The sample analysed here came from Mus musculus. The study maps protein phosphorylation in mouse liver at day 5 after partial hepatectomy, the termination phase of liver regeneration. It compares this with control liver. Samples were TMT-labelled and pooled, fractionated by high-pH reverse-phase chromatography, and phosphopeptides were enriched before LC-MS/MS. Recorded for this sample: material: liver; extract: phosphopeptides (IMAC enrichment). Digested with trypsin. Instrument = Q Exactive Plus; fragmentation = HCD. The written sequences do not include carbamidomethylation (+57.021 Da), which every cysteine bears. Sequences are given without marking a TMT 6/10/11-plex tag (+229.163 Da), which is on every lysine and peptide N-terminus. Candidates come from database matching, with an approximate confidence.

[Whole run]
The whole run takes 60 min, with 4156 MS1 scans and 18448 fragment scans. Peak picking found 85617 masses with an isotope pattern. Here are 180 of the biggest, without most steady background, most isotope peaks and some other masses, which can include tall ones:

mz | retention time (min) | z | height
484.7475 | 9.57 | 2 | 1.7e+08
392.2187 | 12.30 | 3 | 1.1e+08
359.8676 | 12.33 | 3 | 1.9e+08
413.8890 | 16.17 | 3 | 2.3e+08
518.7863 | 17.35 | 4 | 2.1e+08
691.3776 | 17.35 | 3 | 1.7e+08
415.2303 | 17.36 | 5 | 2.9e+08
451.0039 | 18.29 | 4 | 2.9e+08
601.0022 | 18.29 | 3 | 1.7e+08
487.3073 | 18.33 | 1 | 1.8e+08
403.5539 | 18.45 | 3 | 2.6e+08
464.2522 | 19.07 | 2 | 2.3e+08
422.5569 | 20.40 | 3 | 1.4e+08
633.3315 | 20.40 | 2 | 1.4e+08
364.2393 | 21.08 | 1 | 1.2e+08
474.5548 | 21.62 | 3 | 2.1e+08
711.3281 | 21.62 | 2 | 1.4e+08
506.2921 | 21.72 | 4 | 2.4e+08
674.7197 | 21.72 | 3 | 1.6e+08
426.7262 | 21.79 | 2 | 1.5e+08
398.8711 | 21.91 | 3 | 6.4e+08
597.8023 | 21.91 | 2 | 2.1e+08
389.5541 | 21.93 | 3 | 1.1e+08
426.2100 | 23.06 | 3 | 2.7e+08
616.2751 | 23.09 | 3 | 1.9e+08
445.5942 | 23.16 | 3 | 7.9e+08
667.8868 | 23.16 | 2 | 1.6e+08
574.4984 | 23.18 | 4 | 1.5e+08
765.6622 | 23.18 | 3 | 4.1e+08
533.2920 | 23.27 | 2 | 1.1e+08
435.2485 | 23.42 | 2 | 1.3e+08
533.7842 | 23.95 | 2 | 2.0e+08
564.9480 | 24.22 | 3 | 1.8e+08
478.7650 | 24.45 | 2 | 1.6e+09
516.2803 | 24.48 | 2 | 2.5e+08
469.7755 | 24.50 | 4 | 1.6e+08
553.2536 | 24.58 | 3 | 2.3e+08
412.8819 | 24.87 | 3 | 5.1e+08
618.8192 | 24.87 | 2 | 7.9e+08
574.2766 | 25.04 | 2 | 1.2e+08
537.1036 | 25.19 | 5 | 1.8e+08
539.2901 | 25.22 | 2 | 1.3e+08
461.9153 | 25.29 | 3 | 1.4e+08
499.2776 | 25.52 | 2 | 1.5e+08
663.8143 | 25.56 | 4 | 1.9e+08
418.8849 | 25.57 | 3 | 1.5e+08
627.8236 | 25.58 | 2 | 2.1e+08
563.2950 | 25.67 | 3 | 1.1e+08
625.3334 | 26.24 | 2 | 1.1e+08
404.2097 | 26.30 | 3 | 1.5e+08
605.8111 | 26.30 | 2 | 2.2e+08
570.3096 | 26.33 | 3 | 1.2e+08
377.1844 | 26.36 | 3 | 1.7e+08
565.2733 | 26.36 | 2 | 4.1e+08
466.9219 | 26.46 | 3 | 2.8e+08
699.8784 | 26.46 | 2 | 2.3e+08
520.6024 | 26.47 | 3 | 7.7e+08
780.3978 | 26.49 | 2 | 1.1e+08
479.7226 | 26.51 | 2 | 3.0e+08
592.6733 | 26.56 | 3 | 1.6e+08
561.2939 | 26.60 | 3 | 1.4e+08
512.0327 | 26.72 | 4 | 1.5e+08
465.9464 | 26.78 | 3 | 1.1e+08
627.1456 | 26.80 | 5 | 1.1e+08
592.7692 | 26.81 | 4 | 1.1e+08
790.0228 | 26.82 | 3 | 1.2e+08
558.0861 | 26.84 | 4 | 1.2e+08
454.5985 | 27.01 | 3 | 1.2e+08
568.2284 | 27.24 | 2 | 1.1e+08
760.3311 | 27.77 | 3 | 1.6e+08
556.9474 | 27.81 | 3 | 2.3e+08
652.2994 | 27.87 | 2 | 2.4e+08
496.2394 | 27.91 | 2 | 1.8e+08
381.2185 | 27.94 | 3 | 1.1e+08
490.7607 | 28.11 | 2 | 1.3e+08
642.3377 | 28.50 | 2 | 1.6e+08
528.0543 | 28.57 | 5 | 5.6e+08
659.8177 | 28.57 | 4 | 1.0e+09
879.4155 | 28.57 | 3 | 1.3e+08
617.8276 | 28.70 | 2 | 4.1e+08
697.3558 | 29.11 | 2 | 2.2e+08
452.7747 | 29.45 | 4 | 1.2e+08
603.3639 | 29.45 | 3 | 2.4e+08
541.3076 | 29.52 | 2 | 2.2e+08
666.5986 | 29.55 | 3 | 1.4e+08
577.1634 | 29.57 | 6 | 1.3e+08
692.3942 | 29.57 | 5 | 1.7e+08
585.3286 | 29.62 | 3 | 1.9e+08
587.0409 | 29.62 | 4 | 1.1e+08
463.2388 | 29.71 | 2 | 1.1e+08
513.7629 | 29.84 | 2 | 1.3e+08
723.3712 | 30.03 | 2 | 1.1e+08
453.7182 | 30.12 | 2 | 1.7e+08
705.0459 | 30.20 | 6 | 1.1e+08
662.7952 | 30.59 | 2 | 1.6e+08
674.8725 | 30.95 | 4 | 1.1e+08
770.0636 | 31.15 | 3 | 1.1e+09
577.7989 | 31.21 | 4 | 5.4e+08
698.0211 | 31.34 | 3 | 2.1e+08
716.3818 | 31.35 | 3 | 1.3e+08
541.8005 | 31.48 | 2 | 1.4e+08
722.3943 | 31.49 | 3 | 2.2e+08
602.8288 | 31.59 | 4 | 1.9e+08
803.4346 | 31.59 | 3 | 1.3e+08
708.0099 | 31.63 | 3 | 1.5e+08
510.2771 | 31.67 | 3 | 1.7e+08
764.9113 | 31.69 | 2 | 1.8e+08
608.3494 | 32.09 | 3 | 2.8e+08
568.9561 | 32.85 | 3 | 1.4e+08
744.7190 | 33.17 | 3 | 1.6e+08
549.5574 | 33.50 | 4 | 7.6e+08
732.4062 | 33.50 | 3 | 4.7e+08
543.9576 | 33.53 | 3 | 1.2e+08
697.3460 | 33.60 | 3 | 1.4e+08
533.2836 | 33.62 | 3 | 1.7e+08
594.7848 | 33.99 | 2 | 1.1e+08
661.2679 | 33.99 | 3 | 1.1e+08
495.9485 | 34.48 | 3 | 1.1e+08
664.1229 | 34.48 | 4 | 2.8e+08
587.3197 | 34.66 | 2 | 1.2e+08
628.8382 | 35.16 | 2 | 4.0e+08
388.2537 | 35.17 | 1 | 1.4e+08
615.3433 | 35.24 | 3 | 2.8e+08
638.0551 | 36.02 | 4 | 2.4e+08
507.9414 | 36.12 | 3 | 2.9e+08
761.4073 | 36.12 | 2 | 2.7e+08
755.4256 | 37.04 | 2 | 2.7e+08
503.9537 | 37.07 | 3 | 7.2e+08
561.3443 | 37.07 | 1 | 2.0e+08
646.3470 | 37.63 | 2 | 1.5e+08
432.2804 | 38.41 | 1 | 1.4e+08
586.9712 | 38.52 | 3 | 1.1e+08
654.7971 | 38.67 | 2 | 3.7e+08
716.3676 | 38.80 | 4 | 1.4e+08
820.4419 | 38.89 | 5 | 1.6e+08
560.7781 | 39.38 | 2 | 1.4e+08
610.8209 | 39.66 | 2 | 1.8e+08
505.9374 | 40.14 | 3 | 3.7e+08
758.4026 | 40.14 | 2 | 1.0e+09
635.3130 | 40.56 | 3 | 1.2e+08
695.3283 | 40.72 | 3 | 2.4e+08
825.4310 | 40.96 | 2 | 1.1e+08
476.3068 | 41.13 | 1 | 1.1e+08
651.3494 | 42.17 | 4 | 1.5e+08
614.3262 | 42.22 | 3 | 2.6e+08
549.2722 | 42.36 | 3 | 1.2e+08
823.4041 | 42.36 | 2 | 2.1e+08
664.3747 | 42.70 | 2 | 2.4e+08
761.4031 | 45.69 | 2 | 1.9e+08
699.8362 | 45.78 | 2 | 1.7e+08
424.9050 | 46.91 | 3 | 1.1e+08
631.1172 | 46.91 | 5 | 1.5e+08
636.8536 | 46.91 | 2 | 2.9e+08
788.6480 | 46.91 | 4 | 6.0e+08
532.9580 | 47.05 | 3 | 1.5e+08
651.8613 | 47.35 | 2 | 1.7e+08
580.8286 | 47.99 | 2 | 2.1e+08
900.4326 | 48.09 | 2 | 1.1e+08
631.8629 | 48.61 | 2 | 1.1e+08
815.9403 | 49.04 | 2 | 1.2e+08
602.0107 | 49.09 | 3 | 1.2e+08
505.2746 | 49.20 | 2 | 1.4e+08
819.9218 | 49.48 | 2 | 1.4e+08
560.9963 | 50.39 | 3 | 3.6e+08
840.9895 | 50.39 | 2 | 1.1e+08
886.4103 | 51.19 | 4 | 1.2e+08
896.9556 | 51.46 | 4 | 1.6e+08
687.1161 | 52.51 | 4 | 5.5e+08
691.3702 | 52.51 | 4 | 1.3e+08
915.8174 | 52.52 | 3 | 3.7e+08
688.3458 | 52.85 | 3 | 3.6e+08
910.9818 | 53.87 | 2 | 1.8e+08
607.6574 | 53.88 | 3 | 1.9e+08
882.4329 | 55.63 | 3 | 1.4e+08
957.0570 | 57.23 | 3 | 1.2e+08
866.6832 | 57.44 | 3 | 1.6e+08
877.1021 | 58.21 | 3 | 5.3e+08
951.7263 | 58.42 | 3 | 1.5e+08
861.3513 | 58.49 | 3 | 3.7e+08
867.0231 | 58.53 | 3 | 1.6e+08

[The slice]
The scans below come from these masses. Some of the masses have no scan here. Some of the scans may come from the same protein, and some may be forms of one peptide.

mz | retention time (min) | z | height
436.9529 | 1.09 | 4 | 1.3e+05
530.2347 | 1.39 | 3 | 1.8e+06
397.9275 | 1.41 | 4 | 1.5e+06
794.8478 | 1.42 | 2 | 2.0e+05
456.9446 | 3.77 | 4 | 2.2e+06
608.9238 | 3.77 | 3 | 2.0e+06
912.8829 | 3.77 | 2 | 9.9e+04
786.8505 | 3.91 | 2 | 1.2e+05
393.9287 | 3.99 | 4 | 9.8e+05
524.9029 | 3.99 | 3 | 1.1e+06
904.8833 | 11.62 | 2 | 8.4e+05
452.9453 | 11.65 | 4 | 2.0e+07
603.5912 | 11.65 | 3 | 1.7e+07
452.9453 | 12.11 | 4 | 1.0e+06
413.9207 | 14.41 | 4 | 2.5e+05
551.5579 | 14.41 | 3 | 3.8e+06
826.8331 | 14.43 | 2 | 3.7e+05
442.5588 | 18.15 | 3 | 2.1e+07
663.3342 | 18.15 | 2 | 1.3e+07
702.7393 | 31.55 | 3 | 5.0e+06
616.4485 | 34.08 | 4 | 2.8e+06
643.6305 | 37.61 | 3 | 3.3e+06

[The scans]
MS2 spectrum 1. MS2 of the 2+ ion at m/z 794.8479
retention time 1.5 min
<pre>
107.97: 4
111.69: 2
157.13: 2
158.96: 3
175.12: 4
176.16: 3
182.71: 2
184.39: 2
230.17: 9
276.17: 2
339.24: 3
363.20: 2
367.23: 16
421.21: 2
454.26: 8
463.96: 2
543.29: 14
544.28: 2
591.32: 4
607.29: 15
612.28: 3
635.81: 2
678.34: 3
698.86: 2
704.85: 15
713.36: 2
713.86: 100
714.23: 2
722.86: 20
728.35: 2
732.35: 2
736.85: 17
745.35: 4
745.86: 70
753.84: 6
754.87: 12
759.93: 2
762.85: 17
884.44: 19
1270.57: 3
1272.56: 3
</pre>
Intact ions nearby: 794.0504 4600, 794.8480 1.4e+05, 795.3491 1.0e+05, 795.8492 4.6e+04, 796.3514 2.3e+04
Assigned peaks: 745.86: p-98^2, 884.44: b6-98, 762.85: p-64^2, 367.23: b1, 607.29: y5, 543.29: y5-64, 230.17: intact tag, 454.26: b2, 591.32: b3, 175.12: y1, 678.34: b4, 339.24: a1, 363.20: y3, 276.17: y2
Potential peptides: {"HSHSHS(+79.97)PM(+15.99)STR": 0.98}

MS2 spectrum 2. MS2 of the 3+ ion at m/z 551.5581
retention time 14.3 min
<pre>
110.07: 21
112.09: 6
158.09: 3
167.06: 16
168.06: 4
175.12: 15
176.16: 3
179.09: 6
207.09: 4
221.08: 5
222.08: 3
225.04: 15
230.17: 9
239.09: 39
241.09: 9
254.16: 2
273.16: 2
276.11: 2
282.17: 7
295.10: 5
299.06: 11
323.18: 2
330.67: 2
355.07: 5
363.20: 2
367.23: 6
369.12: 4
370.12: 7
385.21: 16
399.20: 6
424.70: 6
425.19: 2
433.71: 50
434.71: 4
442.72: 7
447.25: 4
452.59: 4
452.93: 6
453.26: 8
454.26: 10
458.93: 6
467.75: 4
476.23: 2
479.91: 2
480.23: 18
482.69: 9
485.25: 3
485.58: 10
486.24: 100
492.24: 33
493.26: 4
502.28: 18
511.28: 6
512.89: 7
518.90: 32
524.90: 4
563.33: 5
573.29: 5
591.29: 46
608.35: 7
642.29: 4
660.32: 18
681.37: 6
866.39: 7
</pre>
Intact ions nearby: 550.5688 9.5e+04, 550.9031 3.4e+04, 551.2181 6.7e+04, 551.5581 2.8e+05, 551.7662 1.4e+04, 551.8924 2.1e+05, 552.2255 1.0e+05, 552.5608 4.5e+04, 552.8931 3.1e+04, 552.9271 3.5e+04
Compared with scan 1, this peptide measures about 63.97 Da heavier. The peaks in common include scan 1's b1, b2, y1 and y3.
Assigned peaks: 591.29: y5, 518.90: p-98^3, 110.07: imm H, 660.32: y6-98, 175.12: y1, 454.26: b2, 230.17: intact tag, 482.69: y8-98^2, 367.23: b1, 112.09: imm R-17, 563.33: a3, 158.09: y1-17, 330.67: b4-98^2, 476.23: y4-18, 363.20: y3
Potential peptides: {"HSHS(+79.97)HS(+79.97)PMSTR": 0.98}

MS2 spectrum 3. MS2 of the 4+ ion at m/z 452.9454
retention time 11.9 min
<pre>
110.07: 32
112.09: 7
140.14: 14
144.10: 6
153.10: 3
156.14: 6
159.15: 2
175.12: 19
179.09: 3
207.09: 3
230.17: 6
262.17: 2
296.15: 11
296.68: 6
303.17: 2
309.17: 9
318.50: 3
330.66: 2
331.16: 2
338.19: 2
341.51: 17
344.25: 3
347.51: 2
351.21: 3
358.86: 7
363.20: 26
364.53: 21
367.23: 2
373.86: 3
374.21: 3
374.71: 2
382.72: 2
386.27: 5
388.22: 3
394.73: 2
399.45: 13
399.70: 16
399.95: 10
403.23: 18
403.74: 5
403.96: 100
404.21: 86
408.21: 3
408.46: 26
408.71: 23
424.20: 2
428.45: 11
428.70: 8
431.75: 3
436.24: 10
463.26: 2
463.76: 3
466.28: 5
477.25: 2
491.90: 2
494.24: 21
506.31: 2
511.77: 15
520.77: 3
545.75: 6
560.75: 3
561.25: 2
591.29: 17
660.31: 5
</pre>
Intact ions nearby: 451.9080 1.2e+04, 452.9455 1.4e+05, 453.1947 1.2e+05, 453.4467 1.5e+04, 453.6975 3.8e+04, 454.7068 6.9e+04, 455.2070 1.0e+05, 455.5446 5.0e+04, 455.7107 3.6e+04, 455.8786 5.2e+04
Relative to scan 2, the neutral mass is about 156.10 Da heavier. Recurring here: scan 2's y1, y3 and y5.
Assigned peaks: 110.07: imm H, 363.20: y3, 494.24: y4, 175.12: y1, 591.29: y5, 428.45: p-98^4, 296.15: y5^2, 428.70: p-98^4 M+1, 112.09: imm R-17, 296.68: b3-98^2, 230.17: intact tag, 386.27: b1, 660.31: y6-98, 560.75: b7-98^2, 477.25: b6-98^2, 506.31: b2-17, 262.17: b2^2, 330.66: y6-98^2
Potential peptides: {"RHS(+79.97)HSHS(+79.97)PMSTR": 0.75, "RHSHS(+79.97)HS(+79.97)PMSTR": 0.25}
The peaks do not settle the modification site.

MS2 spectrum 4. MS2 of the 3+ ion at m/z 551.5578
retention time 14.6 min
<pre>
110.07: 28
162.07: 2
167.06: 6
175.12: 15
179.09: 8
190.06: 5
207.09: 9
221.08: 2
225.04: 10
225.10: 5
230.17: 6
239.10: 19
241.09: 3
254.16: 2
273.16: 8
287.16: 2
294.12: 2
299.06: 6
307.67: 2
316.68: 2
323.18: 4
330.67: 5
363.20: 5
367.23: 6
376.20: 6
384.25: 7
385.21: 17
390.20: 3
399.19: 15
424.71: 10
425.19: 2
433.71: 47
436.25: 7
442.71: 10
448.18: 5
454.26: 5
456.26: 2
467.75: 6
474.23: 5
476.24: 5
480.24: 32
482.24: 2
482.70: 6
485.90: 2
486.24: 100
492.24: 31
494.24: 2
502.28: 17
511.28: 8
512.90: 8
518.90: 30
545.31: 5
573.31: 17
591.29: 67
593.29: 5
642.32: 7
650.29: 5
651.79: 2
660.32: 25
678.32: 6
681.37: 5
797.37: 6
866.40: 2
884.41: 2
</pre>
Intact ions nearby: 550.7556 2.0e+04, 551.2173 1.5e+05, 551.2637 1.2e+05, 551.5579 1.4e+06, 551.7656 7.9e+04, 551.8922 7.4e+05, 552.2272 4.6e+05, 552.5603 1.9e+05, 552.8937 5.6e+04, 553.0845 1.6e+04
Same precursor as scan 2 and at about the same time. A modification may sit on another residue here, which would move the fragments between the two sites. The peaks in common include scan 2's b1, y1, y3 and y5.
Assigned peaks: 591.29: y5, 518.90: p-98^3, 110.07: imm H, 573.31: b3-98, 175.12: y1, 399.19: y7-98^2, 436.25: b2-98, 230.17: intact tag, 797.37: y7-98, 367.23: b1, 448.18: y7^2, 363.20: y3, 330.67: b4-98^2, 287.16: b3-98^2, 884.41: y8-98, 494.24: y4
Potential peptides: {"HS(+79.97)HSHS(+79.97)PMSTR": 0.98}

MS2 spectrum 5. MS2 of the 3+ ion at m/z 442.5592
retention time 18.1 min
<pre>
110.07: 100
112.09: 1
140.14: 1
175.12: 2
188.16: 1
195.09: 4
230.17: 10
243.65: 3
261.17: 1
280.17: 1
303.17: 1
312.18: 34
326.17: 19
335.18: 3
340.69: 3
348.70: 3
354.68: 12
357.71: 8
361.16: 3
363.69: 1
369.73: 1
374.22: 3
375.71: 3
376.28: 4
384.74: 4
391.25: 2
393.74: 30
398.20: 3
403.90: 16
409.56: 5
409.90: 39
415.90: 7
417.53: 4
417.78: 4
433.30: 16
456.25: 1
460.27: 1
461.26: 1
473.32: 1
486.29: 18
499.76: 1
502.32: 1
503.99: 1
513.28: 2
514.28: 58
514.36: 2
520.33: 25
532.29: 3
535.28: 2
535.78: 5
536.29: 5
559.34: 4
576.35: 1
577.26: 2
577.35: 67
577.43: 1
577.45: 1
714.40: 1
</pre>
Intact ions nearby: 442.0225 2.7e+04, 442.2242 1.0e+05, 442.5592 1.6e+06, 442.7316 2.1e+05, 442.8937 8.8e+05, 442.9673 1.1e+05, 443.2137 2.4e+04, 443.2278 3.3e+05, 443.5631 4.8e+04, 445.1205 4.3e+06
Assigned peaks: 110.07: imm H, 577.35: y4, 514.28: b4-98, 409.90: p-98^3, 520.33: y3, 326.17: b5-98^2, 433.30: y2, 354.68: b6-98^2, 230.17: intact tag, 357.71: y5^2, 559.34: y4-18, 376.28: y1, 195.09: int HG, 348.70: y5-18^2, 398.20: b7-98^2, 374.22: b2, 280.17: y4-18^2, 456.25: y8-98^2, 714.40: y5, 502.32: y3-18
Potential peptides: {"SGS(+79.97)AHGSGK": 0.95}

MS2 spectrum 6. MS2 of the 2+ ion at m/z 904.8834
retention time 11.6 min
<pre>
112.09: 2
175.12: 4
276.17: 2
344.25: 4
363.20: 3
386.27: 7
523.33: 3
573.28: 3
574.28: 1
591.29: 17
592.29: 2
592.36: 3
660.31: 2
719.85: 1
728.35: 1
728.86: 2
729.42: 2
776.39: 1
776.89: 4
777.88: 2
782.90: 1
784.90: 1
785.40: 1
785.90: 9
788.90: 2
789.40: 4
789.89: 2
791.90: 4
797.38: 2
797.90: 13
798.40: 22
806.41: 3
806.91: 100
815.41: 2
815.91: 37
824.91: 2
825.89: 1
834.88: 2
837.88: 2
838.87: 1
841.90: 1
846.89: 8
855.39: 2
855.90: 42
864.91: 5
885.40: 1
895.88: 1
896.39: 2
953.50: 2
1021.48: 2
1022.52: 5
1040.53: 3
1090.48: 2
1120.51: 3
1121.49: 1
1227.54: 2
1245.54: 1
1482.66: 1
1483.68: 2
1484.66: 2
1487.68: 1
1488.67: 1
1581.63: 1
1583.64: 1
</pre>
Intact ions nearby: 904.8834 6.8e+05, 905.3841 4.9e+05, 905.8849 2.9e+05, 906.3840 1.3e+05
Compared with scan 2, the neutral mass is about 156.10 Da heavier. The peaks in common include that scan's y1, y3 and y5. Moved by the same mass: that scan's b1 to 523.33 (b2 here).
Assigned peaks: 855.90: p-98^2, 591.29: y5, 386.27: b1, 175.12: y1, 1120.51: b7-98, 592.36: b3-98, 363.20: y3, 573.28: y5-18, 523.33: b2, 276.17: y2, 896.39: p-18^2 M+1, 797.38: y7-98, 660.31: y6-98, 112.09: imm R-17, 1021.48: y9-98, 953.50: b6-98, 895.88: p-18^2
Potential peptides: {"RHS(+79.97)HSHS(+79.97)PMSTR": 0.95}

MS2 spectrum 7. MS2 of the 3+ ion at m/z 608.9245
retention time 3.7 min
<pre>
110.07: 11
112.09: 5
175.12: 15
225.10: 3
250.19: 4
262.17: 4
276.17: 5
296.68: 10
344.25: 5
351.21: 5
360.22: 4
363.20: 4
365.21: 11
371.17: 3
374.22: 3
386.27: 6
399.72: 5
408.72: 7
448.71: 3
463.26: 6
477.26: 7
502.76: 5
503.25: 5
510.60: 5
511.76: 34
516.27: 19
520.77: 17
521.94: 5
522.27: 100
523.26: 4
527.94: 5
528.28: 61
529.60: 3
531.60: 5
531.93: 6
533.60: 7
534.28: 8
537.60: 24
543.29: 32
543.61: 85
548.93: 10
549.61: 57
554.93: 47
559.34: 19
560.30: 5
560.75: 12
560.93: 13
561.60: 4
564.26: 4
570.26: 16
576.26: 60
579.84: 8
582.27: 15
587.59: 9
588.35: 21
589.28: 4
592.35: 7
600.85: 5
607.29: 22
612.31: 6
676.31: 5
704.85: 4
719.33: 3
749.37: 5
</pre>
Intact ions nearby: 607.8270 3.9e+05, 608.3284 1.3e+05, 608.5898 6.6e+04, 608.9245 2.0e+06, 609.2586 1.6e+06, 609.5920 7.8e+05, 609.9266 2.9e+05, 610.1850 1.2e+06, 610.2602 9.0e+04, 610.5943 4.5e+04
Compared with scan 6, this peptide measures about 16.00 Da heavier. The peaks in common include scan 6's b1, y1, y2 and y3. Shifted by that mass: that scan's y5 to 607.29.
Assigned peaks: 576.26: p-98^3, 543.29: y5-64, 607.29: y5, 175.12: y1, 365.21: b4-98^2, 110.07: imm H, 296.68: b3-98^2, 587.59: p-64^3, 477.26: b6-98^2, 408.72: b5-98^2, 592.35: b3-98, 386.27: b1, 276.17: y2, 676.31: y6-98, 112.09: imm R-17, 363.20: y3, 589.28: y5-18, 262.17: b2^2, 448.71: b5-18^2
Potential peptides: {"RHS(+79.97)HSHS(+79.97)PM(+15.99)STR": 0.95}

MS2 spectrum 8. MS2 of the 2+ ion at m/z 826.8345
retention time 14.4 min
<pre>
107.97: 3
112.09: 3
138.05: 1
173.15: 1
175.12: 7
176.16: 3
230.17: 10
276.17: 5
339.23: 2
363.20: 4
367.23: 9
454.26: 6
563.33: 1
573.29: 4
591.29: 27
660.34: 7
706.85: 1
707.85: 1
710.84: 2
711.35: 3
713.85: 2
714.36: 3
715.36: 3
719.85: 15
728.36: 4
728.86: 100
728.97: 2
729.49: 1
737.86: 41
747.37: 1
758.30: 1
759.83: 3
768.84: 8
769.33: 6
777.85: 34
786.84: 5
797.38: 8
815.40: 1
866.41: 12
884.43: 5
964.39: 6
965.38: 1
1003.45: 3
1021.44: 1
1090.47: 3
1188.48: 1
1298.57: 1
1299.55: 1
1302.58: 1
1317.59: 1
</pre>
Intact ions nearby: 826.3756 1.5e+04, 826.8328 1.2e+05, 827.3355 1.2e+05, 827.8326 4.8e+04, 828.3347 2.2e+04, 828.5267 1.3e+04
The same neutral mass as scan 2, in a different charge state and at about the same time. Shared peaks include that scan's b1, b2, y1, y3 and y5.
Assigned peaks: 777.85: p-98^2, 591.29: y5, 230.17: intact tag, 367.23: b1, 660.34: b4-98, 175.12: y1, 454.26: b2, 964.39: b6-98, 276.17: y2, 363.20: y3, 573.29: y5-18, 112.09: imm R-17, 339.23: a1, 563.33: a3, 1188.48: y10-98
Potential peptides: {"HSHS(+79.97)HS(+79.97)PMSTR": 0.98}

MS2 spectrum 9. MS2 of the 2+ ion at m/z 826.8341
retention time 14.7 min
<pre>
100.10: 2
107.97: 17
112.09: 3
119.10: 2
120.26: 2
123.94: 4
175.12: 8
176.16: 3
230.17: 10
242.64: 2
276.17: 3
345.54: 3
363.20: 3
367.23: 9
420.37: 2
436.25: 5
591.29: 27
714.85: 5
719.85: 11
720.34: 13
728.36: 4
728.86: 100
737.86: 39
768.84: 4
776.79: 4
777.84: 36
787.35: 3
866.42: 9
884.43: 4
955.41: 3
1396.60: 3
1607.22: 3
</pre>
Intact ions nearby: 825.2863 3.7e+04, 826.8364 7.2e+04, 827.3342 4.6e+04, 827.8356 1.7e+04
The same precursor as scan 8 and at about the same time. A modification may sit on another residue here, which would move the fragments between the two sites. The peaks in common include that scan's b1, y1, y2, y3 and y5.
Assigned peaks: 777.84: p-98^2, 591.29: y5, 230.17: intact tag, 367.23: b1, 175.12: y1, 436.25: b2-98, 112.09: imm R-17, 276.17: y2, 363.20: y3
Potential peptides: {"HS(+79.97)HSHS(+79.97)PMSTR": 0.60, "HS(+79.97)HS(+79.97)HSPMSTR": 0.20, "HSHS(+79.97)HS(+79.97)PMSTR": 0.15}
The peaks do not settle the modification site.

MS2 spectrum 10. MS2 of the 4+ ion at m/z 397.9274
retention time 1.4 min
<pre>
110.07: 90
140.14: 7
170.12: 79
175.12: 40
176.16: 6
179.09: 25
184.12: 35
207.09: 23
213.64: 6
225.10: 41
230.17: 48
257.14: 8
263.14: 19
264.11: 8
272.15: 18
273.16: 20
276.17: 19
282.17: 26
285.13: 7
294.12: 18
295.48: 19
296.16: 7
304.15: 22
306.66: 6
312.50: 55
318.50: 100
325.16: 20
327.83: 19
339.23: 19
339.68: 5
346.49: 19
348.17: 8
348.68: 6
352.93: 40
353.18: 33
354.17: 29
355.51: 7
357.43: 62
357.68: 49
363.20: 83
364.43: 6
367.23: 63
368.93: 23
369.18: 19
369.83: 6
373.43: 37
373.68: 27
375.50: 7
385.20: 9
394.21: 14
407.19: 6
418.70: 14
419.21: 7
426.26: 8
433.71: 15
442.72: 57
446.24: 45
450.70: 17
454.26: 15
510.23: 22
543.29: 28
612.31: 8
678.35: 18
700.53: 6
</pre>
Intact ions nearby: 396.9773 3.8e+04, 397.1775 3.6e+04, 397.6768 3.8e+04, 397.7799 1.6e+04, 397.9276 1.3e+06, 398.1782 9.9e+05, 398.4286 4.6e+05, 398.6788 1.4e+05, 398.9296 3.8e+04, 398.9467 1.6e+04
Same neutral mass as scan 1, in a different charge state and at about the same time. The peaks in common include that scan's b1, b2, b4, y1, y2 and y3.
Assigned peaks: 110.07: imm H, 363.20: y3, 367.23: b1, 442.72: b6-98^2, 230.17: intact tag, 446.24: y4-64, 175.12: y1, 373.43: p-98^4, 184.12: b1^2, 543.29: y5-64, 373.68: p-98^4 M+1, 510.23: y4, 304.15: y5^2, 339.23: a1, 276.17: y2, 678.35: b4, 272.15: y5-64^2, 450.70: y8-98^2, 454.26: b2, 426.26: a2, 296.16: b3^2, 407.19: y7-98^2, 339.68: b4^2
Potential peptides: {"HSHSHS(+79.97)PM(+15.99)STR": 0.99}

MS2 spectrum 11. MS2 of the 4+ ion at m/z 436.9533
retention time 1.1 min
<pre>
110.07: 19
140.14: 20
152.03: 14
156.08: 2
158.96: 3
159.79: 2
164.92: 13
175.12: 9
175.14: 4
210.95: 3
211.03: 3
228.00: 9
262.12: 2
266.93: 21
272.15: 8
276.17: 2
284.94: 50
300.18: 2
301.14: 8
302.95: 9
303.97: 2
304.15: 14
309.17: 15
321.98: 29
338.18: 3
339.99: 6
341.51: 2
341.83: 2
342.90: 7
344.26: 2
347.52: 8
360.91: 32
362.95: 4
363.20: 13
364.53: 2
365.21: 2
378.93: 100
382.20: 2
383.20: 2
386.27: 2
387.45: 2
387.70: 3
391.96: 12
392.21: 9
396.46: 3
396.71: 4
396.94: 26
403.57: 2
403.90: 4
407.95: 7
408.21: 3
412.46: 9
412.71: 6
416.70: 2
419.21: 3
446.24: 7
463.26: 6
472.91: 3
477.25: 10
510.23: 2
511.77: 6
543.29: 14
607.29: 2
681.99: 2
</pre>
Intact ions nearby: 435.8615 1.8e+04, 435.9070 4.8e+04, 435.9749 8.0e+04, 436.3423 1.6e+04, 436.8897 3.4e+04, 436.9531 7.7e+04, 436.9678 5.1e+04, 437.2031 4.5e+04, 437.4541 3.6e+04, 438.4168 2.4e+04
Against scan 7, this peptide measures about 79.97 Da lighter. Shared peaks include that scan's b1, y1, y2, y3 and y5.
Assigned peaks: 110.07: imm H, 304.15: y5^2, 543.29: y5-64, 363.20: y3, 477.25: b6-98^2, 412.46: p-98^4, 175.12: y1, 272.15: y5-64^2, 446.24: y4-64, 412.71: p-98^4 M+1, 510.23: y4, 386.27: b1, 276.17: y2, 365.21: b4-98^2, 607.29: y5
Potential peptides: {"RHS(+79.97)HSHSPM(+15.99)STR": 0.60, "RHSHS(+79.97)HSPM(+15.99)STR": 0.20, "RHSHSHS(+79.97)PM(+15.99)STR": 0.10}
The peaks do not settle the modification site.

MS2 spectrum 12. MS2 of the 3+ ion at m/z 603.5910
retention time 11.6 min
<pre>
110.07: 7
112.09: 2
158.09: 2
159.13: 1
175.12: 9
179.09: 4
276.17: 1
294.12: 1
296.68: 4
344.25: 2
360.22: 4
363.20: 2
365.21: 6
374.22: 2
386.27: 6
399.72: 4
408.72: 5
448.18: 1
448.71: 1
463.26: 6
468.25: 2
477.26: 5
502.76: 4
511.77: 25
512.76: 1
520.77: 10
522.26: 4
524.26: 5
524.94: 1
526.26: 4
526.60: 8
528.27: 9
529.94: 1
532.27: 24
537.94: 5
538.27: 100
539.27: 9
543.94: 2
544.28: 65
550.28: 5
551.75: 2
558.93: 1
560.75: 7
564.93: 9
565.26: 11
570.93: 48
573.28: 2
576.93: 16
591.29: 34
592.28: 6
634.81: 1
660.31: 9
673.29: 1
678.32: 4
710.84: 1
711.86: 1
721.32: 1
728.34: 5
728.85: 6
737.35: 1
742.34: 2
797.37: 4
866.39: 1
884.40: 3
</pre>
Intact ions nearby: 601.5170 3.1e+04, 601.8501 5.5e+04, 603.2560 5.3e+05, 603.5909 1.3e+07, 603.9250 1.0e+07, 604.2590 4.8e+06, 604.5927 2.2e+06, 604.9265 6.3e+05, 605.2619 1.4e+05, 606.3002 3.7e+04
Same neutral mass as scan 6, at another charge and at about the same time. Shared peaks include scan 6's b1, y1, y2, y3 and y5.
Assigned peaks: 570.93: p-98^3, 591.29: y5, 175.12: y1, 660.31: y6-98, 560.75: b7-98^2, 110.07: imm H, 365.21: b4-98^2, 386.27: b1, 408.72: b5-98^2, 477.26: b6-98^2, 296.68: b3-98^2, 797.37: y7-98, 884.40: y8-98, 573.28: y5-18, 158.09: y1-17, 112.09: imm R-17, 363.20: y3, 276.17: y2, 448.18: y7^2, 448.71: b5-18^2
Potential peptides: {"RHS(+79.97)HSHS(+79.97)PMSTR": 0.98}

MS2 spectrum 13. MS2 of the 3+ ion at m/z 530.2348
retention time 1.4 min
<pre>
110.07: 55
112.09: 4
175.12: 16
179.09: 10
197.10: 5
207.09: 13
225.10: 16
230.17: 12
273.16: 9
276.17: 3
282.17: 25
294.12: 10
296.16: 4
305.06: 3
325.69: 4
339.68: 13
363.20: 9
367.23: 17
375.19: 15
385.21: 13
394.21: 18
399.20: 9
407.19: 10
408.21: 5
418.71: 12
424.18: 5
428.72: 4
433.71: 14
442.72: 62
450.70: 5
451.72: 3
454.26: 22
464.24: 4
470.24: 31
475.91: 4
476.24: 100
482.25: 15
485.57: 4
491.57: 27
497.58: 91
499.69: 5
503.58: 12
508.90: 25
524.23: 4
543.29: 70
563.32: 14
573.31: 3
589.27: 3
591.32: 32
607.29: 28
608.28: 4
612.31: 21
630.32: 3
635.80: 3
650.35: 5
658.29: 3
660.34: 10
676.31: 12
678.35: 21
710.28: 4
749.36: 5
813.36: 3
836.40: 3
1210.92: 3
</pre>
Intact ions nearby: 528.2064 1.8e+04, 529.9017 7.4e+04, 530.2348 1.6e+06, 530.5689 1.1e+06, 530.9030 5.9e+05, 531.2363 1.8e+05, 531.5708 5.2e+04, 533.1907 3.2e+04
The same neutral mass as scan 1, in a different charge state and at about the same time. The peaks in common include scan 1's b1, b2, b3, b4, y1, y2, y3 and y5.
Assigned peaks: 497.58: p-98^3, 543.29: y5-64, 442.72: b6-98^2, 110.07: imm H, 591.32: b3, 607.29: y5, 508.90: p-64^3, 454.26: b2, 678.35: b4, 367.23: b1, 225.10: int SH, 175.12: y1, 563.32: a3, 207.09: int SH-18, 339.68: b4^2, 230.17: intact tag, 676.31: y6-98, 407.19: y7-98^2, 660.34: b4-18, 363.20: y3, 399.20: b5-18^2, 197.10: int SH-28, 450.70: y8-98^2, 499.69: y8^2, 408.21: b5^2, 524.23: p-18^3, 608.28: b9-98^2, 296.16: b3^2, 710.28: y6-64, 112.09: imm R-17, 573.31: b3-18, 276.17: y2, 813.36: y7-98, 589.27: y5-18
Potential peptides: {"HSHSHS(+79.97)PM(+15.99)STR": 0.99}

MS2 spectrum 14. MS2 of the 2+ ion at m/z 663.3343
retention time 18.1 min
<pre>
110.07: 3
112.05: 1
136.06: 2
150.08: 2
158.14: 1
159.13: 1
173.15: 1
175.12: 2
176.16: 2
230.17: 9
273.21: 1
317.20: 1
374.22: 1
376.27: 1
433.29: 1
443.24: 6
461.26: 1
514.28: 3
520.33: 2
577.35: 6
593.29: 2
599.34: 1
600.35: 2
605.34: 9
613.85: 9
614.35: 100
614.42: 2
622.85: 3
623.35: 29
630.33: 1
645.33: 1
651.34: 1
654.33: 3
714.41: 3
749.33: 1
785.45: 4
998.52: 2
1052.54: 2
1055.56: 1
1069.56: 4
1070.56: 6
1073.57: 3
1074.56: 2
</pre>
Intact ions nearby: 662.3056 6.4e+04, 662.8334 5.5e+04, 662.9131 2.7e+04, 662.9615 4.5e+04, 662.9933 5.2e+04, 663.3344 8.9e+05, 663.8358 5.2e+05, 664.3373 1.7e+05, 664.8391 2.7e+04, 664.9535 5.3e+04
The same neutral mass as scan 5, at another charge and at about the same time. The peaks in common include that scan's b2, y1, y2, y3, y4 and y5.
Assigned peaks: 614.35: p-98^2, 230.17: intact tag, 443.24: b3-98, 577.35: y4, 785.45: y6, 110.07: imm H, 714.41: y5, 654.33: p-18^2, 514.28: b4-98, 520.33: y3, 317.20: b1, 433.29: y2, 374.22: b2, 651.34: b5-98, 376.27: y1
Potential peptides: {"SGS(+79.97)AHGSGK": 0.99}

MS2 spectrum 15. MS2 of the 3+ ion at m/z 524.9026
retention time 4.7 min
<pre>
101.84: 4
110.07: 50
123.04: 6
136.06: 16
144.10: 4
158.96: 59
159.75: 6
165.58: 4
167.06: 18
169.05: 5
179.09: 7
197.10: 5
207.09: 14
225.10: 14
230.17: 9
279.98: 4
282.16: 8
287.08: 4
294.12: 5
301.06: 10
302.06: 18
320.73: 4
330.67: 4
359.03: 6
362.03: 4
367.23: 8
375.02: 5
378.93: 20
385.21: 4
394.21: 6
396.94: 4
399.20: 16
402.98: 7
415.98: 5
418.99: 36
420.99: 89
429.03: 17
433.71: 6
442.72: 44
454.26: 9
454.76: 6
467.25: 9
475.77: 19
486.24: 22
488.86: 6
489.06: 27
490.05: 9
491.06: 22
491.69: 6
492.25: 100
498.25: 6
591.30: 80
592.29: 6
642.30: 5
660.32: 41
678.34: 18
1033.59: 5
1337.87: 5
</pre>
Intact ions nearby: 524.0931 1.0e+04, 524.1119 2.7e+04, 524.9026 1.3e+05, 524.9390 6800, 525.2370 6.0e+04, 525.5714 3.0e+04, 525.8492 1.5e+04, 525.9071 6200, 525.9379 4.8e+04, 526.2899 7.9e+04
Against scan 2, this peptide measures about 79.97 Da lighter. Recurring here: scan 2's b1, b2 and y5.
Assigned peaks: 492.25: p-98^3, 591.30: y5, 110.07: imm H, 442.72: b6-98^2, 660.32: y6-98, 399.20: b5-18^2, 454.26: b2, 230.17: intact tag, 367.23: b1, 491.69: y8^2, 330.67: b4-18^2
Potential peptides: {"HSHSHS(+79.97)PMSTR": 0.90}

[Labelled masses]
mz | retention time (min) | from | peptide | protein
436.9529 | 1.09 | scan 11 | RHS(+79.97)HSHSPM(+15.99)STR (site uncertain) | Tra2b
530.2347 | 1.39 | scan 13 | HSHSHS(+79.97)PM(+15.99)STR | Tra2b
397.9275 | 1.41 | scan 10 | HSHSHS(+79.97)PM(+15.99)STR | Tra2b
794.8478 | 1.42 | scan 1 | HSHSHS(+79.97)PM(+15.99)STR | Tra2b
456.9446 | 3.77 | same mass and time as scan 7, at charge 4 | RHS(+79.97)HSHS(+79.97)PM(+15.99)STR | Tra2b
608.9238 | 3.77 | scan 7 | RHS(+79.97)HSHS(+79.97)PM(+15.99)STR | Tra2b
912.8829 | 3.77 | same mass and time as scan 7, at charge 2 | RHS(+79.97)HSHS(+79.97)PM(+15.99)STR | Tra2b
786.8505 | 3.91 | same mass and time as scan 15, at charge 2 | HSHSHS(+79.97)PMSTR | Tra2b
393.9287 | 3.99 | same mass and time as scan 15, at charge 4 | HSHSHS(+79.97)PMSTR | Tra2b
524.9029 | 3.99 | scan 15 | HSHSHS(+79.97)PMSTR | Tra2b
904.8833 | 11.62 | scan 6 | RHS(+79.97)HSHS(+79.97)PMSTR | Tra2b
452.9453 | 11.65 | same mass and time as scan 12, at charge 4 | RHS(+79.97)HSHS(+79.97)PMSTR | Tra2b
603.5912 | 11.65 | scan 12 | RHS(+79.97)HSHS(+79.97)PMSTR | Tra2b
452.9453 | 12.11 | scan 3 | RHS(+79.97)HSHS(+79.97)PMSTR (site uncertain) | Tra2b
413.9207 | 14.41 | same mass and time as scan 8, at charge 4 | HSHS(+79.97)HS(+79.97)PMSTR | Tra2b
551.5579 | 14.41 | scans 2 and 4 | HS(+79.97)HSHS(+79.97)PMSTR | Tra2b
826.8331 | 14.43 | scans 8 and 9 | HSHS(+79.97)HS(+79.97)PMSTR | Tra2b
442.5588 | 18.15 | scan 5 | SGS(+79.97)AHGSGK | Tra2b
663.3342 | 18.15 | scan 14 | SGS(+79.97)AHGSGK | Tra2b
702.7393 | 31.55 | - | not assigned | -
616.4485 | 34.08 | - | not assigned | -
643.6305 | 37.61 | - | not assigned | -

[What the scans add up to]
- Scans 1, 2, 3, 4, 5, 6, 7, 8, 9, 10, 11, 12, 13, 14 and 15: 3 peptides of Transformer-2 protein homolog beta (Tra2b, P62996). These scans cover residues 20-28 and 93-104 of its 288 residues.